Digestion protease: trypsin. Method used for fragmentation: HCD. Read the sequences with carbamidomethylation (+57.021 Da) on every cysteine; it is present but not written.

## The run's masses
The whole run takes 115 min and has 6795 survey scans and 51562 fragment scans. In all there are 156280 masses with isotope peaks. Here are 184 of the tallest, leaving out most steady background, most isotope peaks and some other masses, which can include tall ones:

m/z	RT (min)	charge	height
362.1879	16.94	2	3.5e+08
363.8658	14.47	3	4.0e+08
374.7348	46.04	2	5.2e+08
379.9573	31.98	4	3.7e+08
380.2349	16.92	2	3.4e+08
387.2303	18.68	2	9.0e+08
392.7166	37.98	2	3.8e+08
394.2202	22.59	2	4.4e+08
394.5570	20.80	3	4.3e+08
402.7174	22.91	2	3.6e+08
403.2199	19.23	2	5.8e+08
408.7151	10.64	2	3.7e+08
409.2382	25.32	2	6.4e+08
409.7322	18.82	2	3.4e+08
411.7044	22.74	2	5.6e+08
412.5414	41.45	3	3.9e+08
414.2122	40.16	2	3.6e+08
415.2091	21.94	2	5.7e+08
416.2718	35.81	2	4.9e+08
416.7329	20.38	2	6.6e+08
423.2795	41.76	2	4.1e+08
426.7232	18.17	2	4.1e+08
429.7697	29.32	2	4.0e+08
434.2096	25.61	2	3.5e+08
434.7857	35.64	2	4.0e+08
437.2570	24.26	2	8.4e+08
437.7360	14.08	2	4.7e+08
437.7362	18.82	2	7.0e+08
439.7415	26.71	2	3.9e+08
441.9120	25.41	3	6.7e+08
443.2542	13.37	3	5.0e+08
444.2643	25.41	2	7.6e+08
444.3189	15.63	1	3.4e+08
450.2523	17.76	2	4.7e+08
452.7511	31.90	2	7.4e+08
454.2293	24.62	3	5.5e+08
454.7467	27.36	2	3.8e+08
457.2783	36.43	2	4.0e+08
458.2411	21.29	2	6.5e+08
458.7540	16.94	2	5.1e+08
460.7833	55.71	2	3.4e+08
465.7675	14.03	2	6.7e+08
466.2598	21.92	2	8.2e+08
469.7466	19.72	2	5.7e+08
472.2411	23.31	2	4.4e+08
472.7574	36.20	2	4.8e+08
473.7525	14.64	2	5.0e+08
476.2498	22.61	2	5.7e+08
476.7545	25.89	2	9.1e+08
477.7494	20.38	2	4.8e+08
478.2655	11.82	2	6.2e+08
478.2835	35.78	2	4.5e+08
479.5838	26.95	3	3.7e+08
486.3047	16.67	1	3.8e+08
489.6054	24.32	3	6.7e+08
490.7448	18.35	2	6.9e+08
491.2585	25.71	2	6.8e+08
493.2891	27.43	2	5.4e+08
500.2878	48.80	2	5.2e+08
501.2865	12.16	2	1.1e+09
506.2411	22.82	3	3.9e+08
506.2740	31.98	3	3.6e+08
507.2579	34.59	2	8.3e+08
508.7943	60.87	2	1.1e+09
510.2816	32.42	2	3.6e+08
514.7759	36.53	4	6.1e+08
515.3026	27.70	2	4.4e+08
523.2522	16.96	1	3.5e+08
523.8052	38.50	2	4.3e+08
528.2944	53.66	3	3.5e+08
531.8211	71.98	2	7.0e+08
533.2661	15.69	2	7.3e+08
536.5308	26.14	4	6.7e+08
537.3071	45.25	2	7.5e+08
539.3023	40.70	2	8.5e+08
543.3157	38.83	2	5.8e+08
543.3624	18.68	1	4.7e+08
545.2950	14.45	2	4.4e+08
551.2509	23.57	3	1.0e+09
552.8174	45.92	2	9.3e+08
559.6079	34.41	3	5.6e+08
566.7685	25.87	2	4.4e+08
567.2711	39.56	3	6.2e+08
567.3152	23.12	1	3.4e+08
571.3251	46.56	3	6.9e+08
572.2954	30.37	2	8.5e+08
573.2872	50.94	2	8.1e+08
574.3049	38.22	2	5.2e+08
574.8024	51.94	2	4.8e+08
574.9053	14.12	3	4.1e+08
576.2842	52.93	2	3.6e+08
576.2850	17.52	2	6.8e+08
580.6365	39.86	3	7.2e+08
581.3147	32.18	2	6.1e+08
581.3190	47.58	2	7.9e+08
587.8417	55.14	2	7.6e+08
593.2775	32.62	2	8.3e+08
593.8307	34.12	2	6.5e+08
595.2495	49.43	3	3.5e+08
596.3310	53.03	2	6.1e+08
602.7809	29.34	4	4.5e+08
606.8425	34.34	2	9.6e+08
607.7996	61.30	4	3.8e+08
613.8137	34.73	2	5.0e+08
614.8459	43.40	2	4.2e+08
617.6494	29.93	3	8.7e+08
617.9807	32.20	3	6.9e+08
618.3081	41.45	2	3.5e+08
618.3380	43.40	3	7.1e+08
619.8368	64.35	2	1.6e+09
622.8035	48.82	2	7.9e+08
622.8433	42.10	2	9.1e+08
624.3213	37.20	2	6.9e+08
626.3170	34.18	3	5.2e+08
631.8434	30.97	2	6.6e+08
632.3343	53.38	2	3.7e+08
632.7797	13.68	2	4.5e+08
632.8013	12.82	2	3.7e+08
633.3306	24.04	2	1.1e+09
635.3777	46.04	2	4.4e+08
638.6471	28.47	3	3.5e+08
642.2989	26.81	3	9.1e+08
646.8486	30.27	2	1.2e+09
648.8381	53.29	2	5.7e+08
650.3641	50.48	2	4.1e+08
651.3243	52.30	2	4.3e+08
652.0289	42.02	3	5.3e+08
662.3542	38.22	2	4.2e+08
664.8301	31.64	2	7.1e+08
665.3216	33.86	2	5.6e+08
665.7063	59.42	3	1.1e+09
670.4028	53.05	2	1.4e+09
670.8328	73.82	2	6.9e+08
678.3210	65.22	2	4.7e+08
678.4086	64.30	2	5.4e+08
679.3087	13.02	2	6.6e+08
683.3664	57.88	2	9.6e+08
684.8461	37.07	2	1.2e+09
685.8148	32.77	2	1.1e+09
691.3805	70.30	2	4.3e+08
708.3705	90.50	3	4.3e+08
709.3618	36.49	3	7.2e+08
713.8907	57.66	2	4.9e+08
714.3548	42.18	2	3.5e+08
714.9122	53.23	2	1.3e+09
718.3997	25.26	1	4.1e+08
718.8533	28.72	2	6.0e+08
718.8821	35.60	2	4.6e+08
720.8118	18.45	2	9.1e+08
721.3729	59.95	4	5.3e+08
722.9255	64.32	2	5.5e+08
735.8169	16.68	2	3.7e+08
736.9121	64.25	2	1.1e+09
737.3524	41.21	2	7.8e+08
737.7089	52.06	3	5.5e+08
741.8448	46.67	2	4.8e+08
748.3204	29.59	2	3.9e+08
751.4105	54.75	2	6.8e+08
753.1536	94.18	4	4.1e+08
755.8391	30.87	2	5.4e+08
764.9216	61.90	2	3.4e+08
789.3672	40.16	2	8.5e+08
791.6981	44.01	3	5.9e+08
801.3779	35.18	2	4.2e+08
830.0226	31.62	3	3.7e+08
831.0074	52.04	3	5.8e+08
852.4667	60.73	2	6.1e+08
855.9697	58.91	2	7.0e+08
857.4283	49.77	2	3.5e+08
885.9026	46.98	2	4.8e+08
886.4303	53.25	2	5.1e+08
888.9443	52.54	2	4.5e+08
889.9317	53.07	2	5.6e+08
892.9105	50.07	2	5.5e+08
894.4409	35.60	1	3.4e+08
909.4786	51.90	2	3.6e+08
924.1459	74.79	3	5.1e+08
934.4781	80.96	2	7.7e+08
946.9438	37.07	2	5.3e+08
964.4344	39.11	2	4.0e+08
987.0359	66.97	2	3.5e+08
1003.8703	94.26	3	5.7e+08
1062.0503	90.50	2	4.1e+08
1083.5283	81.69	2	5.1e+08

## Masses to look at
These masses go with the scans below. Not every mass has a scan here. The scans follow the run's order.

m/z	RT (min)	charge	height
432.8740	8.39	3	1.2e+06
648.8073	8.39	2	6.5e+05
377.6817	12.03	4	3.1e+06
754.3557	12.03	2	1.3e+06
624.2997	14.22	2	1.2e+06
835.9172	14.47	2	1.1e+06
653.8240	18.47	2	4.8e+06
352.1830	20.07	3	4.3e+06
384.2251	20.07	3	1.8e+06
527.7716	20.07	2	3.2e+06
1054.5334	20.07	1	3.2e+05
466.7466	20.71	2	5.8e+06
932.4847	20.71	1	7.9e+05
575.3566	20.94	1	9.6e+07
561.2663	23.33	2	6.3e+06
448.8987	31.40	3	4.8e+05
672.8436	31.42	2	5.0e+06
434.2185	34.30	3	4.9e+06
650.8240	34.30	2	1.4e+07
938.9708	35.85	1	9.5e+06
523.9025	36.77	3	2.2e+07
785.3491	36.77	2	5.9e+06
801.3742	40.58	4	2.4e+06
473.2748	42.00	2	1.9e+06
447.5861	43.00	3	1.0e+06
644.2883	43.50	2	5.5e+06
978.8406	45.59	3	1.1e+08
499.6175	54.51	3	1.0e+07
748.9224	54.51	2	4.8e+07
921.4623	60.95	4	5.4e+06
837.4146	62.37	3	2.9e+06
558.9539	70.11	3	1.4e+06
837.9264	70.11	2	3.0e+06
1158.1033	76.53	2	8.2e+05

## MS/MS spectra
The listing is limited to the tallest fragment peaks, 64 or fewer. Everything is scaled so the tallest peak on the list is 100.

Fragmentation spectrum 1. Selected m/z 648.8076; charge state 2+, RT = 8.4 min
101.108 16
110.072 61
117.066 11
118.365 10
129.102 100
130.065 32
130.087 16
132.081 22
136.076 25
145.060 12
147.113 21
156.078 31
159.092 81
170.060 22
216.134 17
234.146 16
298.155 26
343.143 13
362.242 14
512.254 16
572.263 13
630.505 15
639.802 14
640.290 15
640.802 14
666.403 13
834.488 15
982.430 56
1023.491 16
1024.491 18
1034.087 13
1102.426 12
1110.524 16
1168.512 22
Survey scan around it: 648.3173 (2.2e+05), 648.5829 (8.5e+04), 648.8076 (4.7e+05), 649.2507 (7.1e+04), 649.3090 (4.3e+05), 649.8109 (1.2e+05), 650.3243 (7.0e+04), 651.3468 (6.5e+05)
Fragment assignments:
y_1	147.113
y_2	234.146
y_9	982.430
y_10	1168.512
y_1-H2O	129.102
y_1-NH3	130.087
y_2-H2O	216.134
b_2-NH3	298.155
a_1	101.108
precursor-H2O^2	639.802
precursor-NH3^2	640.290
imm W	159.092
Proposed sequence: KWSSTQTDESK - 90%

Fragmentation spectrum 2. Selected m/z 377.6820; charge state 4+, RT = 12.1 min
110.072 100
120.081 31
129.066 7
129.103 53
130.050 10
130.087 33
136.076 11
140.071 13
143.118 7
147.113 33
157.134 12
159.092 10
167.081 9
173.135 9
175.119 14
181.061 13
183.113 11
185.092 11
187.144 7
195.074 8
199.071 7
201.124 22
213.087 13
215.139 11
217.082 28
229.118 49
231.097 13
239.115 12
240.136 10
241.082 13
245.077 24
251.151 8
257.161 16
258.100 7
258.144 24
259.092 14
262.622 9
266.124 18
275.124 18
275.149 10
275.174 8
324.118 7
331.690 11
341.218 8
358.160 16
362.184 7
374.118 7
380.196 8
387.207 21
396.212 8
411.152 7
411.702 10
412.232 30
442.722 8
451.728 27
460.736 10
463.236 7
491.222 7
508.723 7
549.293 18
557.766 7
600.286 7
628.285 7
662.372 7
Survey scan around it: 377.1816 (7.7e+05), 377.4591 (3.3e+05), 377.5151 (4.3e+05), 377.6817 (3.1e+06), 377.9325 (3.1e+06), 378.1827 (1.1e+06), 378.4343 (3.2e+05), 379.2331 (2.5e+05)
Fragment assignments:
y_1	147.113
y_2	275.174
y_3	412.232
y_4	549.293
y_4^2	275.149
y_5	662.372
y_5^2	331.690
y_6^2	396.212
y_7^2	460.736
b_2	229.118
b_3	358.160
y_1-H2O	129.103
y_1-NH3	130.087
y_2-H2O	257.161
y_2-NH3	258.144
y_6-H2O^2	387.207
y_7-H2O^2	451.728
a_2	201.124
ET-H2O internal	213.087
DE-CO internal	217.082
ET internal	231.097
EE-H2O internal	241.082
DE internal	245.077
LH internal	251.151
EE internal	259.092
HQ internal	266.124
HH internal	275.124
ELH-H2O internal	362.184
DEE internal	374.118
ELH internal	380.196
imm H	110.072
Proposed sequence: LDEETEELHHQK - 99%

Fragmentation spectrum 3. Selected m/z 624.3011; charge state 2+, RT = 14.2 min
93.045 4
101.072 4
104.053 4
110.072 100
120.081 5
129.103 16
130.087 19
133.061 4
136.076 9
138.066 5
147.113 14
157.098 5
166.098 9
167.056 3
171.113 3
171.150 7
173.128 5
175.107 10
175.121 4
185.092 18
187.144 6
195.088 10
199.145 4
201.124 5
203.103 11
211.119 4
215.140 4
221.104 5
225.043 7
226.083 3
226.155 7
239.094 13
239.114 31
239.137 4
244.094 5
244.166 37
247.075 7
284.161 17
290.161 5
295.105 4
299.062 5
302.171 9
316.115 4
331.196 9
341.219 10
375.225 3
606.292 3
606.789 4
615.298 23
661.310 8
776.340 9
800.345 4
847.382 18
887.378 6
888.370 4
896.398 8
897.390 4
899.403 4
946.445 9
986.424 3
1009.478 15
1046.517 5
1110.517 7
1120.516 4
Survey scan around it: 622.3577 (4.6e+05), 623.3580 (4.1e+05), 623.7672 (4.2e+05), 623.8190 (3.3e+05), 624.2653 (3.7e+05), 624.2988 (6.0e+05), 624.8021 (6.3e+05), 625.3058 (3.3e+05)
Fragment assignments:
y_1	147.113
y_2	244.166
y_3	331.196
y_8	896.398
y_9	1009.478
y_10	1110.517
b_2	239.114
y_1-H2O	129.103
y_1-NH3	130.087
y_2-H2O	226.155
b_2-H2O	221.104
b_8-H2O	899.403
b_9-H2O	986.424
a_2	211.119
precursor-H2O^2	615.298
SP-CO internal	157.098
IG internal	171.113
SP internal	185.092
TI-CO internal	187.144
TI internal	215.140
GEE internal	316.115
imm H	110.072
imm Y	136.076
Proposed sequence: HTIGEEYSSPK - 99%

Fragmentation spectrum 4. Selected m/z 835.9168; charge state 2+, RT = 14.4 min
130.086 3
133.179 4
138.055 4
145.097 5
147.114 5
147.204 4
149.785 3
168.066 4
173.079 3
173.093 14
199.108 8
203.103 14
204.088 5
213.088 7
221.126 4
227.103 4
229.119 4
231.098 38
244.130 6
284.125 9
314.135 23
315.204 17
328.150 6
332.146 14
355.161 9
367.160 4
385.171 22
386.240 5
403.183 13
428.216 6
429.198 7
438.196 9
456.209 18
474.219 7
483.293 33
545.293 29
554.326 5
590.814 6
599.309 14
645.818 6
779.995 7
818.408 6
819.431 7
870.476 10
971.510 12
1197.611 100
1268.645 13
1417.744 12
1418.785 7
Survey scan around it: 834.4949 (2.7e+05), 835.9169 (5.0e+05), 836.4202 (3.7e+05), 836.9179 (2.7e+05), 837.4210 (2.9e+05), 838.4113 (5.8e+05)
Fragment assignments:
y_1	147.114
y_3	315.204
y_4	386.240
y_5	483.293
y_6	554.326
y_9	870.476
y_10	971.510
y_12	1197.611
y_12^2	599.309
y_13	1268.645
b_2	231.098
b_3	332.146
b_4	403.183
b_5	474.219
y_1-NH3	130.086
b_2-H2O	213.088
b_3-H2O	314.135
b_4-H2O	385.171
b_5-H2O	456.209
a_2	203.103
TA-CO internal	145.097
TA internal	173.093
PE-CO internal	199.108
PE internal	227.103
TAA internal	244.130
PET internal	328.150
PETT internal	429.198
Proposed sequence: TETAAPETTQSAPAPAK - 99%

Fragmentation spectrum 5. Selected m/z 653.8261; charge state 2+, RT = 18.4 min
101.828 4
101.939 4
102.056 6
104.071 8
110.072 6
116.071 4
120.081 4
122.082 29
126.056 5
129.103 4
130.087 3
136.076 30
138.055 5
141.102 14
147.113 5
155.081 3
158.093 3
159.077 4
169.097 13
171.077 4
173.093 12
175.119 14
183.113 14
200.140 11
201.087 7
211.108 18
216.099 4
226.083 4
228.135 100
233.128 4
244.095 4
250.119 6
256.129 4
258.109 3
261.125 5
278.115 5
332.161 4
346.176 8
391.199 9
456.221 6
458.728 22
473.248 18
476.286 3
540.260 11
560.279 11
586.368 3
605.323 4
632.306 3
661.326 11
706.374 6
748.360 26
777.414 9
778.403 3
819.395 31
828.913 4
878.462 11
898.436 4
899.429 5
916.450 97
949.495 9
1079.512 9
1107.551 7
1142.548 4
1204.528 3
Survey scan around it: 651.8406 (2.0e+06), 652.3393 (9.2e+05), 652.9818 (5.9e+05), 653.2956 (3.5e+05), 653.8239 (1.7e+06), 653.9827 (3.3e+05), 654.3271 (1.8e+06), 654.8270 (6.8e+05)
Fragment assignments:
y_1	175.119
y_4	473.248
y_5	560.279
y_6	661.326
y_7	748.360
y_8	819.395
y_9	916.450
y_9^2	458.728
y_10	1079.512
y_10^2	540.260
b_2	228.135
b_3	391.199
y_1-NH3	158.093
y_4-NH3	456.221
y_9-H2O	898.436
y_9-NH3	899.429
b_2-NH3	211.108
a_2	200.140
PA-CO internal	141.102
AS internal	159.077
PA internal	169.097
YP-CO internal	233.128
NY-CO internal	250.119
PAS internal	256.129
YP internal	261.125
NY internal	278.115
YPA internal	332.161
imm Y	136.076
Proposed sequence: LNYPASTSPSNR - 99%

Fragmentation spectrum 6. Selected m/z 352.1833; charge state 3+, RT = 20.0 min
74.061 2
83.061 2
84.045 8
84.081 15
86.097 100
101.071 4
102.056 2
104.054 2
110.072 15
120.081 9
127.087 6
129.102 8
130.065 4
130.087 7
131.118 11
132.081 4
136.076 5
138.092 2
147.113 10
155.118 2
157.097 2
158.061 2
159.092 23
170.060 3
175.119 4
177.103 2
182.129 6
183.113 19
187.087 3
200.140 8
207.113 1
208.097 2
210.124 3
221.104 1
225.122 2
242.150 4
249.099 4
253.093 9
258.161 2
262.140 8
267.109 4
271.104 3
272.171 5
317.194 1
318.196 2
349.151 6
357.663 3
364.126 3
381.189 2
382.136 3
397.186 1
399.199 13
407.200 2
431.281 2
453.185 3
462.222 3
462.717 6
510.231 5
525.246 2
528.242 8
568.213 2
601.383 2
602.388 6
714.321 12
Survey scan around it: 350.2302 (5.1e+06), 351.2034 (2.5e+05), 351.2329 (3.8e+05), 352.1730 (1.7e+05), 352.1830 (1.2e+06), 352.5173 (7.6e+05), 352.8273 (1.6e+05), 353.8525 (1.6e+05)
Fragment assignments:
y_1	147.113
y_1^2	74.061
y_2	262.140
y_3	399.199
y_4	528.242
y_5	714.321
y_5^2	357.663
y_6^2	407.200
b_2	242.150
y_1-H2O	129.102
y_1-NH3	130.087
y_3-H2O	381.189
y_4-H2O	510.231
y_5-NH3^2	349.151
y_7-H2O^2	462.222
y_7-NH3^2	462.717
b_2-NH3	225.122
EH-H2O internal	249.099
HD internal	253.093
EH internal	267.109
EHD-H2O internal	364.126
EHD internal	382.136
WEHD internal	568.213
imm E-H2O	84.045
imm K-NH3	84.081
imm L/I	86.097
imm Q	101.071
imm E	102.056
imm H	110.072
imm W	159.092
Proposed sequence: LQVWEHDK - 99%

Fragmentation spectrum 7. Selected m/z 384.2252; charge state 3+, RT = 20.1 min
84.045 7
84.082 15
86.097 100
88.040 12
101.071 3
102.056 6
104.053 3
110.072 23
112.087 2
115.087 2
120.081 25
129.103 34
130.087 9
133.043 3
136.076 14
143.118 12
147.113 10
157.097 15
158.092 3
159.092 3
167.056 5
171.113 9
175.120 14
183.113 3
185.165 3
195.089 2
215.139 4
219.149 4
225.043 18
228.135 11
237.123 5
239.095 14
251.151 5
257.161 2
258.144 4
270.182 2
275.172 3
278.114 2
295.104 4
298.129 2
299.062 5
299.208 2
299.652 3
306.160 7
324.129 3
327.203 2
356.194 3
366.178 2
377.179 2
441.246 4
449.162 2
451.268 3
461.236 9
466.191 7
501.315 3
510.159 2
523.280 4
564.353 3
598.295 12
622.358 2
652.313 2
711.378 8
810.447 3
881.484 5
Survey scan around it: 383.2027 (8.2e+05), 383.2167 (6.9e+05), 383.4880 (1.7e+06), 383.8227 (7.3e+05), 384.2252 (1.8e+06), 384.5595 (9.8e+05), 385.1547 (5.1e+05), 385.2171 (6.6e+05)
Fragment assignments:
y_1	147.113
y_2	275.172
y_4	461.236
y_5	598.295
y_5^2	299.652
y_6	711.378
y_6^2	356.194
y_7	810.447
y_8	881.484
y_8^2	441.246
b_2	171.113
b_3	270.182
y_1-H2O	129.103
y_1-NH3	130.087
y_2-H2O	257.161
y_2-NH3	258.144
a_2	143.118
GV internal	157.097
HG internal	195.089
GVA internal	228.135
IH internal	251.151
HGE internal	324.129
GVAV internal	327.203
imm E-H2O	84.045
imm K-NH3	84.082
imm L/I	86.097
imm Q	101.071
imm E	102.056
imm H	110.072
Proposed sequence: LGVAVIHGEQK - 99%

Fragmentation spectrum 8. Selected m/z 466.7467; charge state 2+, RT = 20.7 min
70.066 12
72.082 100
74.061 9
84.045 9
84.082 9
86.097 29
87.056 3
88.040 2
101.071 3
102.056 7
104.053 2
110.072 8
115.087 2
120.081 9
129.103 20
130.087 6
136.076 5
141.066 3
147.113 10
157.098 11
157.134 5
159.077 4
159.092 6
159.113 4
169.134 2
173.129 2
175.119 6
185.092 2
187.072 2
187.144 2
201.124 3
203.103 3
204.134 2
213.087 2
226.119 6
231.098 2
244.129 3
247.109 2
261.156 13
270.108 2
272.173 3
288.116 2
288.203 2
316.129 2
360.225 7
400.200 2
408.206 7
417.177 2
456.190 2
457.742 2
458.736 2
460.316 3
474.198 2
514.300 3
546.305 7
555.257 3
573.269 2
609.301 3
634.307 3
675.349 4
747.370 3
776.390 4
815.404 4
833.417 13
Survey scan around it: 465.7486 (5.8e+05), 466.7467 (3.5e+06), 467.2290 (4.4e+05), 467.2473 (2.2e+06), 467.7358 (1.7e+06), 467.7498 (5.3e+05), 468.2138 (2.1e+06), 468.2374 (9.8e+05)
Fragment assignments:
y_1	147.113
y_2	261.156
y_3	360.225
y_4	546.305
y_5	675.349
y_6	776.390
y_7	833.417
b_2	157.098
b_5	573.269
y_1-NH3	130.087
y_2-NH3	244.129
y_7-H2O	815.404
y_7-H2O^2	408.206
b_5-H2O	555.257
a_2	129.103
precursor-H2O^2	457.742
GT-H2O internal	141.066
GT internal	159.077
TE-CO internal	203.103
TE-H2O internal	213.087
TE internal	231.098
EW internal	316.129
WVN internal	400.200
TEW internal	417.177
GTEW internal	474.198
imm V	72.082
imm T	74.061
imm E-H2O	84.045
imm K-NH3	84.082
imm N	87.056
imm E	102.056
imm W	159.092
Proposed sequence: VGTEWVNK - 99%

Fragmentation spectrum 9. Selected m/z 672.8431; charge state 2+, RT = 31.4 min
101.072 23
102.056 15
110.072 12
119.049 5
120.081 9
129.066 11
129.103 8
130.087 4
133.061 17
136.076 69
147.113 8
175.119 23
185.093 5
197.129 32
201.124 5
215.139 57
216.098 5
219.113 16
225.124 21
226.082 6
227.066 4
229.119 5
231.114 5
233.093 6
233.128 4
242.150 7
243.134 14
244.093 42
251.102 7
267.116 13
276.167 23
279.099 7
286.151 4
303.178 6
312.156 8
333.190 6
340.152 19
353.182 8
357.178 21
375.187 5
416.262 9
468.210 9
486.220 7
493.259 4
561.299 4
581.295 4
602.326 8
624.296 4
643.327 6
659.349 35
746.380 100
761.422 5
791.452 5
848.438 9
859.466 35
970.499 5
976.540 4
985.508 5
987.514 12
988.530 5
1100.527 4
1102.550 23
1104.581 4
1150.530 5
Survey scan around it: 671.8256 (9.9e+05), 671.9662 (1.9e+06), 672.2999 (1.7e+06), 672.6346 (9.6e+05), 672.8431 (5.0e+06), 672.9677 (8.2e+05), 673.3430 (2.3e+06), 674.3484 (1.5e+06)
Fragment assignments:
y_1	175.119
y_2	303.178
y_3	416.262
y_5	602.326
y_6	659.349
y_7	746.380
y_8	859.466
y_9	987.514
y_10	1102.550
b_2	243.134
b_4	486.220
y_2-NH3	286.151
y_9-NH3	970.499
b_2-H2O	225.124
b_3-H2O	340.152
b_4-H2O	468.210
b_5-H2O	581.295
a_1	102.056
a_2	215.139
LS internal	201.124
DQ-CO internal	216.098
ID internal	229.119
QL internal	242.150
DQ internal	244.093
IDQ internal	357.178
imm Q	101.072
Proposed sequence: EIDQLSGGELQR - 99%
Likely also present: YDNEGSTFDHSSIVEGTR (3+, m/z 671.97): y_2 276.167, b_2 279.099, y_3 333.190, y_5 561.299, y_7 761.422, y_9 985.508, y_10 1100.527

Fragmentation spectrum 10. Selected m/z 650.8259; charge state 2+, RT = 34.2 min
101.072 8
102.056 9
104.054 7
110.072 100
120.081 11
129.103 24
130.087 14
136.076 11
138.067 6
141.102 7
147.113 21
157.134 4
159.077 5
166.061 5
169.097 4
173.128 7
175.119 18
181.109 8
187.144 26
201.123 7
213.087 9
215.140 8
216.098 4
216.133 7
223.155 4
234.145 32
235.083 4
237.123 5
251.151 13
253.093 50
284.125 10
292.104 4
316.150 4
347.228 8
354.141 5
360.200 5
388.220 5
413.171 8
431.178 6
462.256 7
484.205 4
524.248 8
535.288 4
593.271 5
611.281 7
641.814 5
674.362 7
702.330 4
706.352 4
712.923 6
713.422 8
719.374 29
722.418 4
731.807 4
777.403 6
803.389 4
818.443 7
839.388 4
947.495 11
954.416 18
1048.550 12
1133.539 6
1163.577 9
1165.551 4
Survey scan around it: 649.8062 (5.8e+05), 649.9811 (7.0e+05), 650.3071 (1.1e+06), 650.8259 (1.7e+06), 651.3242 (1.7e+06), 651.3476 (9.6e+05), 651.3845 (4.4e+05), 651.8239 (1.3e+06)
Fragment assignments:
y_1	147.113
y_2	234.145
y_3	347.228
y_4	462.256
y_7	777.403
y_9	947.495
y_10	1048.550
y_11	1163.577
b_2	253.093
b_3	354.141
b_5	524.248
b_6	611.281
b_8	839.388
b_9	954.416
y_1-H2O	129.103
y_1-NH3	130.087
y_2-H2O	216.133
b_2-H2O	235.083
b_6-H2O	593.271
b_7-H2O	706.352
precursor-H2O^2	641.814
TG internal	159.077
LS-CO internal	173.128
LS internal	201.123
SLD internal	316.150
SLDD internal	431.178
imm H	110.072
Proposed sequence: HDTGLSLDDISK - 99%
Likely also present: APDAEVPSFGPSK (2+, m/z 651.32): b_2 169.097, b_3 284.125, y_4 388.220, b_5 484.205, y_5 535.288, y_7 719.374, y_8 818.443

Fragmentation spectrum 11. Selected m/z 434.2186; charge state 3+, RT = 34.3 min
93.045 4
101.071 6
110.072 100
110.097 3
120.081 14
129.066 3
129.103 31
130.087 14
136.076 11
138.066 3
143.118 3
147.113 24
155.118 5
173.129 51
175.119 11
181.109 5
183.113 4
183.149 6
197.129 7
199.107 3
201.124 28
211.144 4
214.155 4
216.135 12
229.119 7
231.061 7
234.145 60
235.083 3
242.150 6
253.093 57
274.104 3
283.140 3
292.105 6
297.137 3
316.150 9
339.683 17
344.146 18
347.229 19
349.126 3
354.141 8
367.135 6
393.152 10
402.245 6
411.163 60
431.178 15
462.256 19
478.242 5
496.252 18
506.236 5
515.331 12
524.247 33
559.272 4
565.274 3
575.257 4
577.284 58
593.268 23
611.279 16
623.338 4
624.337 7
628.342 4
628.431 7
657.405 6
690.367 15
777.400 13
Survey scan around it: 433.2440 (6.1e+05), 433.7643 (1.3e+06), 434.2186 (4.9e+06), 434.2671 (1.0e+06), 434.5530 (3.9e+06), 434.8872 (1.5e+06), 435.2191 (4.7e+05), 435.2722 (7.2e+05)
Same neutral mass as scan 10, in a different charge state and at about the same time. Shared peaks include that scan's b_3, b_5, b_6, y_1, y_2, y_3, y_4 and y_7.
Fragment assignments:
y_1	147.113
y_2	234.145
y_3	347.229
y_4	462.256
y_5	577.284
y_6	690.367
y_7	777.400
b_2	253.093
b_3	354.141
b_4	411.163
b_5	524.247
b_6	611.279
y_1-H2O	129.103
y_1-NH3	130.087
y_2-H2O	216.135
y_5-H2O	559.272
b_2-H2O	235.083
b_4-H2O	393.152
b_5-H2O	506.236
b_6-H2O	593.268
b_6-H2O^2	297.137
a_5	496.252
LS-CO internal	173.129
LS-H2O internal	183.113
LS internal	201.124
LD internal	229.119
DD internal	231.061
DTG internal	274.104
SLD internal	316.150
LDD internal	344.146
SLDD internal	431.178
imm H	110.072
Proposed sequence: HDTGLSLDDISK - 99%

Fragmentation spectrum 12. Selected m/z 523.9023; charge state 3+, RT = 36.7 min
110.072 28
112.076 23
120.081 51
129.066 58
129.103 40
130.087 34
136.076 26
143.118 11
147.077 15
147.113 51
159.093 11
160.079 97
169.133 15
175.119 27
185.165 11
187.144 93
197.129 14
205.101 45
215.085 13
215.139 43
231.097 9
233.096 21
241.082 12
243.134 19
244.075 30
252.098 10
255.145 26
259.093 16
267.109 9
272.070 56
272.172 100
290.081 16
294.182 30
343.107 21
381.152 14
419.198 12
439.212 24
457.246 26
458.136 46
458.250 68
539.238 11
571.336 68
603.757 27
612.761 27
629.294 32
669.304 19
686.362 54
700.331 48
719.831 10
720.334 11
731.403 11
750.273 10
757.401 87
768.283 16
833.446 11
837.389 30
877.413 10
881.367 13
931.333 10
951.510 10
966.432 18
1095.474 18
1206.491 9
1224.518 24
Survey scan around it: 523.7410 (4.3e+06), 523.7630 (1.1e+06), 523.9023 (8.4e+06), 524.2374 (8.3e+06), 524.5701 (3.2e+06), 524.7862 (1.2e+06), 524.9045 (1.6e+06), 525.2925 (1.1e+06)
Fragment assignments:
y_1	147.113
y_2	294.182
y_3	457.246
y_5	629.294
y_6	700.331
y_7	837.389
y_7^2	419.198
y_8	966.432
y_9	1095.474
y_10	1224.518
y_10^2	612.761
y_11^2	669.304
y_12^2	719.831
b_2	233.096
y_1-H2O	129.103
y_1-NH3	130.087
y_9-H2O^2	539.238
y_10-H2O^2	603.757
b_2-H2O	215.085
a_2	205.101
HAGD internal	381.152
imm H	110.072
imm F	120.081
imm Y	136.076
y_12^2+i	720.334
Proposed sequence: MTIEEEHAGDYFK - 99%

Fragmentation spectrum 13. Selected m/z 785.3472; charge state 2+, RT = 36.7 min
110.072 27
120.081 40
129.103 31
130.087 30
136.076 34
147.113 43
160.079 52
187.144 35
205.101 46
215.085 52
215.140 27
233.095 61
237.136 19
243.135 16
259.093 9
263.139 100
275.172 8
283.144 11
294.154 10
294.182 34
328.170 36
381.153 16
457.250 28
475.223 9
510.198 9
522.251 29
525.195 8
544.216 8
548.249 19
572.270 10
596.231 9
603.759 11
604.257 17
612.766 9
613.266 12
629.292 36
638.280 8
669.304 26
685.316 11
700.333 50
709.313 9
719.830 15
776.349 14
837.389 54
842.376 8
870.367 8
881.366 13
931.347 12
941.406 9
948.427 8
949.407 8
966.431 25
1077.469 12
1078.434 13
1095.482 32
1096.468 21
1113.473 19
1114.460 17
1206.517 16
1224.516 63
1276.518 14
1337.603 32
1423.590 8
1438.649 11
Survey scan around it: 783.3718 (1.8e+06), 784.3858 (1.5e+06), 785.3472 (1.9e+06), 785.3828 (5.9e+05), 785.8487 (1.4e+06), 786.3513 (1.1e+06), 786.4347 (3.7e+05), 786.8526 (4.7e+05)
Same neutral mass as scan 12, at another charge and at about the same time. Recurring here: that scan's y_6, y_7, y_8, y_9, y_10, y_10^2, y_11^2 and y_12^2.
Fragment assignments:
y_1	147.113
y_2	294.182
y_3	457.250
y_4	572.270
y_5	629.292
y_6	700.333
y_7	837.389
y_8	966.431
y_9	1095.482
y_9^2	548.249
y_10	1224.516
y_10^2	612.766
y_11	1337.603
y_11^2	669.304
y_12	1438.649
y_12^2	719.830
b_2	233.095
b_4	475.223
b_5	604.257
b_7	870.367
b_8	941.406
b_11	1276.518
b_12	1423.590
y_1-H2O	129.103
y_1-NH3	130.087
y_8-H2O	948.427
y_8-NH3	949.407
y_9-H2O	1077.469
y_9-NH3	1078.434
y_10-H2O	1206.517
y_10-H2O^2	603.759
b_2-H2O	215.085
b_3-H2O	328.170
a_2	205.101
a_7	842.376
precursor-H2O^2	776.349
TI-CO internal	187.144
TI internal	215.140
IE internal	243.135
EE internal	259.093
HAGD internal	381.153
EEEH internal	525.195
imm H	110.072
imm F	120.081
imm Y	136.076
y_10^2+i	613.266
Proposed sequence: MTIEEEHAGDYFK - 99%

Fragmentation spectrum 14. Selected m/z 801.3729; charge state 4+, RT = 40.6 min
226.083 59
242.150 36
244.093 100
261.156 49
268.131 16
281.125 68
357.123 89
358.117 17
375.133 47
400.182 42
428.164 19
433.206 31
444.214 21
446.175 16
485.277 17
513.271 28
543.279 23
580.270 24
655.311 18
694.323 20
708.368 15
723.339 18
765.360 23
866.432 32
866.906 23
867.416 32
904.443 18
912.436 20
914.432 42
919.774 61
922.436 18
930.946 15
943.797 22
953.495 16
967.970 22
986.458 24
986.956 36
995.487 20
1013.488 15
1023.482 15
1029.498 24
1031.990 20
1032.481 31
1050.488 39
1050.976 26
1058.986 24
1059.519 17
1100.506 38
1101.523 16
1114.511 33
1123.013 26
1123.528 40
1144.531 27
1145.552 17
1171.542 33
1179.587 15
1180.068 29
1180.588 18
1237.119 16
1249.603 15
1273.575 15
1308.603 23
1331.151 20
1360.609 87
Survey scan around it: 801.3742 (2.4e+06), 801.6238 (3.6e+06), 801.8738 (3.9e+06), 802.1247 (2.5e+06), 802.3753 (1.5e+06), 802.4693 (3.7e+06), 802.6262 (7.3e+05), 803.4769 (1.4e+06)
Fragment assignments:
y_2	261.156
y_4	433.206
y_5	580.270
y_6	694.323
y_7	765.360
y_8	912.436
y_9	1013.488
y_10	1100.506
y_11	1171.542
y_12	1308.603
y_13^2	723.339
y_16^2	866.906
y_17^2	930.946
y_19^2	1058.986
y_20^2	1123.013
y_21^2	1179.587
y_25^3	919.774
b_2	244.093
b_3	375.133
b_4	446.175
y_17-NH3^2	922.436
y_18-NH3^2	986.458
y_19-NH3^2	1050.488
y_20-NH3^2	1114.511
b_2-H2O	226.083
b_3-H2O	357.123
b_4-H2O	428.164
IQ internal	242.150
PSTN internal	400.182
PSTNI internal	513.271
y_16^2+i	867.416
y_18-NH3^2+i	986.956
Proposed sequence: ENMAPSTNIQQQQSSLHHASTFANFGDNK - 99%

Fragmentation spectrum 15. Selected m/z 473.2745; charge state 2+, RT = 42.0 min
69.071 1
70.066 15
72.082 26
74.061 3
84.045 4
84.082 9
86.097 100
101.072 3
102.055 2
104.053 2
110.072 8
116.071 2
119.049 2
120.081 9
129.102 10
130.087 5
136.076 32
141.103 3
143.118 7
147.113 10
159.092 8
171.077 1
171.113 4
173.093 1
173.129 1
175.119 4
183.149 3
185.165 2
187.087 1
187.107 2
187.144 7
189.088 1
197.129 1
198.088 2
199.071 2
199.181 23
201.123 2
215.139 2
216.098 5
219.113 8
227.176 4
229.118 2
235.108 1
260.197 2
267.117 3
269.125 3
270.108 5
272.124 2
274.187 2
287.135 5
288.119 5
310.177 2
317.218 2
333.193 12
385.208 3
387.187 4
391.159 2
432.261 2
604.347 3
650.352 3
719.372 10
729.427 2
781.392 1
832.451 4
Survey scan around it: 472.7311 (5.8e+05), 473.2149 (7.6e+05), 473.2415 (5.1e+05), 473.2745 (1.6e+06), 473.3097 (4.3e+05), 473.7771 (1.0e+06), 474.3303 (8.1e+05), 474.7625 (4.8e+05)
Fragment assignments:
y_1	147.113
y_2	333.193
y_3	432.261
y_5	604.347
y_6	719.372
y_7	832.451
b_2	227.176
y_1-H2O	129.102
y_1-NH3	130.087
a_2	199.181
AV-CO internal	143.118
AV internal	171.113
TA internal	173.093
LD-CO internal	201.123
LD internal	229.118
DTA-H2O internal	270.108
DTA internal	288.119
DTAV internal	387.187
imm V	72.082
imm T	74.061
imm K-NH3	84.082
imm L/I	86.097
imm W	159.092
Proposed sequence: LLDTAVWK - 99%

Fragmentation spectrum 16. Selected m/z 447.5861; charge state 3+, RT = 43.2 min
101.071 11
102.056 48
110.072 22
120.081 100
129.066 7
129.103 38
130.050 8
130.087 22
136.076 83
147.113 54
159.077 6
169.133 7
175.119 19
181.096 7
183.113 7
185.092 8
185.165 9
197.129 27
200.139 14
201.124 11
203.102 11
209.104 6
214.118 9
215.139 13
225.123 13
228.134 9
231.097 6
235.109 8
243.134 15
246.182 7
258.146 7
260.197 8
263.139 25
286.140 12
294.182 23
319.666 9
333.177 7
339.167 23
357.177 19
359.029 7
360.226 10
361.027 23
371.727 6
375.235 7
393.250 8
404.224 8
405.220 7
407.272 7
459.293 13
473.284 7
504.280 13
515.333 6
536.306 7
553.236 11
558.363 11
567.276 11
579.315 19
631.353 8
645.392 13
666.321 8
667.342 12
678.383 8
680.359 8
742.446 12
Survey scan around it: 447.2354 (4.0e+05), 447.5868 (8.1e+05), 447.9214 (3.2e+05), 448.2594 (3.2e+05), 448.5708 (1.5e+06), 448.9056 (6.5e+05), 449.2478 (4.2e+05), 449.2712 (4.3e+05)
Fragment assignments:
y_1	147.113
y_2	246.182
y_3	360.226
y_4	459.293
y_5	558.363
y_6	645.392
y_7	742.446
y_7^2	371.727
b_2	243.134
b_3	357.177
y_1-H2O	129.103
y_1-NH3	130.087
b_2-H2O	225.123
b_3-H2O	339.167
a_1	102.056
a_2	215.139
Proposed sequence: ELNIEPSVVNVK - 99%

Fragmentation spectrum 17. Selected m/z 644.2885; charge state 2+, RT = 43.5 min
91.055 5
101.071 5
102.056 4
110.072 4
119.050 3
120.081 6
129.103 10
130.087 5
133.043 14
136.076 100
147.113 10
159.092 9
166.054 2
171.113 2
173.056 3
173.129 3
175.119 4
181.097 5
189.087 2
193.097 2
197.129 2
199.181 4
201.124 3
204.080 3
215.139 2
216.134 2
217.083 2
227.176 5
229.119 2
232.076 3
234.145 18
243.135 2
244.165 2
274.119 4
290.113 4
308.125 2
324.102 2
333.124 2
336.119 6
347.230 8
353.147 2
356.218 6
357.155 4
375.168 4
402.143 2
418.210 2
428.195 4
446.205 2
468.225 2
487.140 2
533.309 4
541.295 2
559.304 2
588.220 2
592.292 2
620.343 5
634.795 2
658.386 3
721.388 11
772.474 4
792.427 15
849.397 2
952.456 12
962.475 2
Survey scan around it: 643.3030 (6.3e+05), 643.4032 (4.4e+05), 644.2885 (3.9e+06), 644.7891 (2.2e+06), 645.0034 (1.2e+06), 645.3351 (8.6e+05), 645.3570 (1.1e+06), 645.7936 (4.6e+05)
Fragment assignments:
y_1	147.113
y_2	234.145
y_3	347.230
y_4	533.309
y_5	620.343
y_6	721.388
y_7	792.427
y_8	952.456
b_2	173.056
b_3	336.119
y_1-H2O	129.103
y_1-NH3	130.087
y_2-H2O	216.134
a_3	308.125
IS-CO internal	173.129
TS internal	189.087
IS internal	201.124
CA-CO internal	204.080
CA internal	232.076
SW internal	274.119
YC internal	324.102
CAT internal	333.124
TSW-H2O internal	357.155
TSW internal	375.168
ATSW internal	446.205
imm C(cam)	133.043
imm Y	136.076
imm W	159.092
Proposed sequence: DGYCATSWISK - 99%

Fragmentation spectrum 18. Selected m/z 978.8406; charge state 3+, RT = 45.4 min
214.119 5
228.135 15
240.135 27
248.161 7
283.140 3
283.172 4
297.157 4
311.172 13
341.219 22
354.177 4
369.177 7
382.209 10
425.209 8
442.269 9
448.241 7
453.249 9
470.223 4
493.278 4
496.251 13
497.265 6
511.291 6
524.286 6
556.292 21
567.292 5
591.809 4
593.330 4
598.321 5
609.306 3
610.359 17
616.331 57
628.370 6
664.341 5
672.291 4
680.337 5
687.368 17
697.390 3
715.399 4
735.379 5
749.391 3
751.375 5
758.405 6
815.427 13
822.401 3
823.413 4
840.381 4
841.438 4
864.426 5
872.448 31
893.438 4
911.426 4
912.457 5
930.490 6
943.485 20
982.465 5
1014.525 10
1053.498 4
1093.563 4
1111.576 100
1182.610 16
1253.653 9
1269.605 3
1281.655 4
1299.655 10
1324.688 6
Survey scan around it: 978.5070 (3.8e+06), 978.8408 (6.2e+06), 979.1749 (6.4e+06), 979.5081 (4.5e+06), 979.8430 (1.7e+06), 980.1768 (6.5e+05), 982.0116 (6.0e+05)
Fragment assignments: nothing assigned
Proposed sequence: no peptide assigned
A peptide near this m/z would explain some peaks: NLITSVSSGAGSGPAPAAAAAAPAAGGAAPAAETK (3+, m/z 978.51): b_2 228.135, y_2 248.161, b_3 341.219, b_4 442.269, y_4 448.241, y_6 616.331, b_6 628.370, y_7 687.368, b_7 715.399, y_8 758.405, y_9 815.427, y_10 872.448, b_10 930.490, y_11 943.485, y_12 1014.525, y_13 1111.576, y_14 1182.610, y_15 1253.653, b_15 1299.655, y_16 1324.688

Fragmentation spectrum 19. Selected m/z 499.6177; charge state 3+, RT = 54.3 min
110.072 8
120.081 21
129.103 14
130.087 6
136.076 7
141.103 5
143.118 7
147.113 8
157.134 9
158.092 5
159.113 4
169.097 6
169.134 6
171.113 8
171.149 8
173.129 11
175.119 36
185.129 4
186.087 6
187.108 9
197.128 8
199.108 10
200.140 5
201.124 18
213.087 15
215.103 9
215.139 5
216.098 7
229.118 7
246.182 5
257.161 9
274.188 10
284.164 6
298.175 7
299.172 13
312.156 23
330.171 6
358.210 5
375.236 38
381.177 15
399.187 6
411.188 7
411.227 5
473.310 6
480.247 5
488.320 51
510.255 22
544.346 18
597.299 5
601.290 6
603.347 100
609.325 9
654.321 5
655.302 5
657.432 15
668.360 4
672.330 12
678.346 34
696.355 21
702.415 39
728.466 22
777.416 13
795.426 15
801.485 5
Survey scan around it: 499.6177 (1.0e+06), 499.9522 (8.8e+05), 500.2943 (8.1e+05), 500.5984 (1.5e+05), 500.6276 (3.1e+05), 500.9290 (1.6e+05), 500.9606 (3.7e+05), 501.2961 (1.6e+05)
Fragment assignments:
y_1	175.119
y_2	274.188
y_3	375.236
y_4	488.320
y_5	603.347
y_6	702.415
y_7	801.485
b_2	197.128
b_3	298.175
b_5	510.255
b_6	609.325
b_7	696.355
b_8	795.426
y_1-NH3	158.092
y_2-NH3	257.161
y_3-NH3	358.210
b_7-H2O	678.346
b_8-H2O	777.416
a_2	169.134
a_7	668.360
VS-CO internal	159.113
VS-H2O internal	169.097
PT-CO internal	171.113
TV-CO internal	173.129
VS internal	187.108
PT internal	199.108
TV internal	201.124
PD internal	213.087
DV internal	215.103
LT internal	215.139
DL internal	229.118
PDV internal	312.156
PDVS internal	399.187
PTPD internal	411.188
Proposed sequence: VPTPDVSVVDLTVR - 99%
Likely also present: SQNVTAAVAIANIVK (3+, m/z 500.29): y_1 147.113, b_2 216.098, y_2 246.182, y_4 473.310, y_5 544.346, y_6 657.432, b_7 672.330, y_7 728.466

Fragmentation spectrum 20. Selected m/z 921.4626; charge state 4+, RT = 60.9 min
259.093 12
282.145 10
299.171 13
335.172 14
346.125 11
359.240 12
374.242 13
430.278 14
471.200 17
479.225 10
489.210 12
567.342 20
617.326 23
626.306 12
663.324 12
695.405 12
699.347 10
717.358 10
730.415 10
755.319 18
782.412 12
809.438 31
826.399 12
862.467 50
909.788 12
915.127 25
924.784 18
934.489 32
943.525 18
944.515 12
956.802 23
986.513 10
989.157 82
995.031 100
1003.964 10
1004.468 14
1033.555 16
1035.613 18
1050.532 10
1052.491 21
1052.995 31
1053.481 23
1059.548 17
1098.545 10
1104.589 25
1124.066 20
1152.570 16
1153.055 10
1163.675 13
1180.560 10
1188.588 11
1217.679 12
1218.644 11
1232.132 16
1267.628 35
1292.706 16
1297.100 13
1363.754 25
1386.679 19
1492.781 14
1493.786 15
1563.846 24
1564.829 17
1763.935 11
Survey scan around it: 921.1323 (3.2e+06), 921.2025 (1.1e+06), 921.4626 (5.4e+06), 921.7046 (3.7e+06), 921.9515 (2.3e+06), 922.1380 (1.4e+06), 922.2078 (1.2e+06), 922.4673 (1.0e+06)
Fragment assignments:
y_3	374.242
y_7	862.467
y_25^3	956.802
y_26^3	989.157
b_8	717.358
b_6-H2O	489.210
b_8-H2O	699.347
Proposed sequence: TGGFGSPLPPPSFHGPSDLMAHRPTYDPYLDNLK selected as M+1 - 60%

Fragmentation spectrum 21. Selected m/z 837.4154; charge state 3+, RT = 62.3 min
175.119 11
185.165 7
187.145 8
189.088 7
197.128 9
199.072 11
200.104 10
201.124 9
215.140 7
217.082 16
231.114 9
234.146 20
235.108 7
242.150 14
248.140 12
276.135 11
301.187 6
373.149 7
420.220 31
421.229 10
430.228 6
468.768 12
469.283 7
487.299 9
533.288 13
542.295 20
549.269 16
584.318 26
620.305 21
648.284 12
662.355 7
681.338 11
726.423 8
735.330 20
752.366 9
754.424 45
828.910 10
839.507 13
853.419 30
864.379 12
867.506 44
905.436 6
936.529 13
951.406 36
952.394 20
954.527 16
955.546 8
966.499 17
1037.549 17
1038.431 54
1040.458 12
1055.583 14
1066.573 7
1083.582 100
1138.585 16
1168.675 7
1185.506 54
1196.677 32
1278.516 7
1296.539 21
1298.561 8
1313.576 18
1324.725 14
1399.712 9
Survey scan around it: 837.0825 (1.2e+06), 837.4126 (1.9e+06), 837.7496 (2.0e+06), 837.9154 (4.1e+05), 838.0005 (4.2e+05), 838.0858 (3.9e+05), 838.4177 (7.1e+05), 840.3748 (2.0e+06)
Fragment assignments:
y_2	234.146
y_3	420.220
y_4	549.269
y_5	620.305
y_6	735.330
y_7	864.379
y_8	951.406
y_9	1038.431
y_10	1185.506
y_11	1313.576
b_2	200.104
b_4	469.283
b_5	584.318
b_7	754.424
b_8	867.506
b_9	954.527
b_10	1083.582
b_10^2	542.295
b_11	1196.677
b_12	1324.725
y_11-NH3	1296.539
y_11-H2O^2	648.284
b_9-H2O	936.529
b_9-H2O^2	468.768
b_10-H2O^2	533.288
a_7	726.423
a_8	839.507
a_10	1055.583
a_11	1168.675
SE-CO internal	189.088
SE-H2O internal	199.072
IS internal	201.124
SE internal	217.082
FS internal	235.108
QI internal	242.150
QF-CO internal	248.140
QF internal	276.135
Proposed sequence: AQIRN(deam)GLISEIQFSSEDAEWSK selected as M+1 - 90%

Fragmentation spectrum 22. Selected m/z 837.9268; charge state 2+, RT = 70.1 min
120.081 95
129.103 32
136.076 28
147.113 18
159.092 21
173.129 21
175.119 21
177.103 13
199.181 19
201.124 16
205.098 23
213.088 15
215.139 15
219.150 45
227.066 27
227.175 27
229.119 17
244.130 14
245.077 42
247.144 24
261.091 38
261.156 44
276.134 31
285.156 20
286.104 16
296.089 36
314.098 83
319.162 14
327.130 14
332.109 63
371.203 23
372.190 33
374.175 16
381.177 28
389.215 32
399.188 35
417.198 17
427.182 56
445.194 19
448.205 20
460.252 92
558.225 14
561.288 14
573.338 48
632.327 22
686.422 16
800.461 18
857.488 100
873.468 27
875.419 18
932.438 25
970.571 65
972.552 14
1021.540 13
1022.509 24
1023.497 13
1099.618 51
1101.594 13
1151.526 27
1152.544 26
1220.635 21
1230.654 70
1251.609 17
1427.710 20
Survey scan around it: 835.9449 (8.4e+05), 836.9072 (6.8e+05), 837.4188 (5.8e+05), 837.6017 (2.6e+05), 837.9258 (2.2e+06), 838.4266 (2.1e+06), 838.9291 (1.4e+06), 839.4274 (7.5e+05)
Fragment assignments:
y_1	147.113
y_2	261.156
y_3	389.215
y_4	460.252
y_5	573.338
y_6	686.422
y_7	800.461
y_8	857.488
y_9	970.571
y_10	1099.618
y_11	1230.654
b_2	245.077
b_3	332.109
b_4	445.194
y_1-H2O	129.103
y_2-NH3	244.130
y_3-H2O	371.203
y_3-NH3	372.190
b_2-H2O	227.066
b_3-H2O	314.098
b_4-H2O	427.182
b_5-H2O	558.225
a_4	417.198
SI-CO internal	173.129
IL-CO internal	199.181
SI internal	201.124
IL internal	227.175
ME internal	261.091
LGN internal	285.156
IME internal	374.175
Proposed sequence: EDSIMELGNILAQNK - 99%

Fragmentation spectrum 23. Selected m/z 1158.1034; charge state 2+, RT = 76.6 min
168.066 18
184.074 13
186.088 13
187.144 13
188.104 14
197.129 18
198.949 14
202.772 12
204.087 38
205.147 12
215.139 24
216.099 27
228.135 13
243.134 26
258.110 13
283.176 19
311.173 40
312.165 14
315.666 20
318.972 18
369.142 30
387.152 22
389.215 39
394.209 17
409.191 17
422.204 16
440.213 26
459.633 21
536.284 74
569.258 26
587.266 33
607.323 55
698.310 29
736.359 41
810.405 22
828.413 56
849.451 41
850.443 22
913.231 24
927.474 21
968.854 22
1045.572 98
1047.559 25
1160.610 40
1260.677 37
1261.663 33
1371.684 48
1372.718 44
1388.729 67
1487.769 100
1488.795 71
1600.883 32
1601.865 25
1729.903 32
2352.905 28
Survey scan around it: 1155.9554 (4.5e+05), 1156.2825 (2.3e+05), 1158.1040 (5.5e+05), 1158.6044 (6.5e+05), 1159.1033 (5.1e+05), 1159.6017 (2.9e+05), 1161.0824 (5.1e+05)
Fragment assignments:
y_4	389.215
y_5	536.284
y_6	607.323
y_7	736.359
y_8	849.451
y_10	1045.572
y_12	1260.677
y_13	1388.729
y_14	1487.769
y_15	1600.883
b_3	216.099
b_6	587.266
b_8	828.413
b_9	927.474
y_13-NH3	1371.684
b_4-H2O	311.173
b_5-H2O	440.213
b_6-H2O	569.258
b_7-NH3	698.310
b_8-H2O	810.405
a_3	188.104
NA internal	186.088
TL-CO internal	187.144
PV internal	197.129
TL internal	215.139
VQ internal	228.135
LE internal	243.134
EQ internal	258.110
EEQ-H2O internal	369.142
EEQ internal	387.152
Proposed sequence: GGTLEEQIVQTNPVLEAFGNAK - 99%

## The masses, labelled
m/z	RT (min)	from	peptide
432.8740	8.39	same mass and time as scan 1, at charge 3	KWSSTQTDESK
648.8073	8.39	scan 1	KWSSTQTDESK
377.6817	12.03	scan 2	LDEETEELHHQK
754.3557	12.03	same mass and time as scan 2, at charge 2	LDEETEELHHQK
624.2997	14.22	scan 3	HTIGEEYSSPK
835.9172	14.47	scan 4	TETAAPETTQSAPAPAK
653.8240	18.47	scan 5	LNYPASTSPSNR
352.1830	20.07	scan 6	LQVWEHDK
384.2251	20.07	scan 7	LGVAVIHGEQK
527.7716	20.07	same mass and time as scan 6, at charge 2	LQVWEHDK
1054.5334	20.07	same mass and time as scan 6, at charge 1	LQVWEHDK
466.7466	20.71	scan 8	VGTEWVNK
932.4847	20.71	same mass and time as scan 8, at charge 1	VGTEWVNK
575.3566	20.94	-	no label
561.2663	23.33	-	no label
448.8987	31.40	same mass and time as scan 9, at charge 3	EIDQLSGGELQR
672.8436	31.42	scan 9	EIDQLSGGELQR
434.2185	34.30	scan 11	HDTGLSLDDISK
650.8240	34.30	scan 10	HDTGLSLDDISK
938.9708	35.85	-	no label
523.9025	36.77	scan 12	MTIEEEHAGDYFK
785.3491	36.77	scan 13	MTIEEEHAGDYFK
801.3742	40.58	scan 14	ENMAPSTNIQQQQSSLHHASTFANFGDNK
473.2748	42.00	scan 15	LLDTAVWK
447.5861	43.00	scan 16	ELNIEPSVVNVK
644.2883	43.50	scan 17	DGYCATSWISK
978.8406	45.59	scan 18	no label
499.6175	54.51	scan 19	VPTPDVSVVDLTVR
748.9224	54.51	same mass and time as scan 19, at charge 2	VPTPDVSVVDLTVR
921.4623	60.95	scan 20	TGGFGSPLPPPSFHGPSDLMAHRPTYDPYLDNLK selected as M+1 (uncertain)
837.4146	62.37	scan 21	AQIRN(deam)GLISEIQFSSEDAEWSK selected as M+1
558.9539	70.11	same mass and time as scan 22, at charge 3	EDSIMELGNILAQNK
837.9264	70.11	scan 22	EDSIMELGNILAQNK
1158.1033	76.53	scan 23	GGTLEEQIVQTNPVLEAFGNAK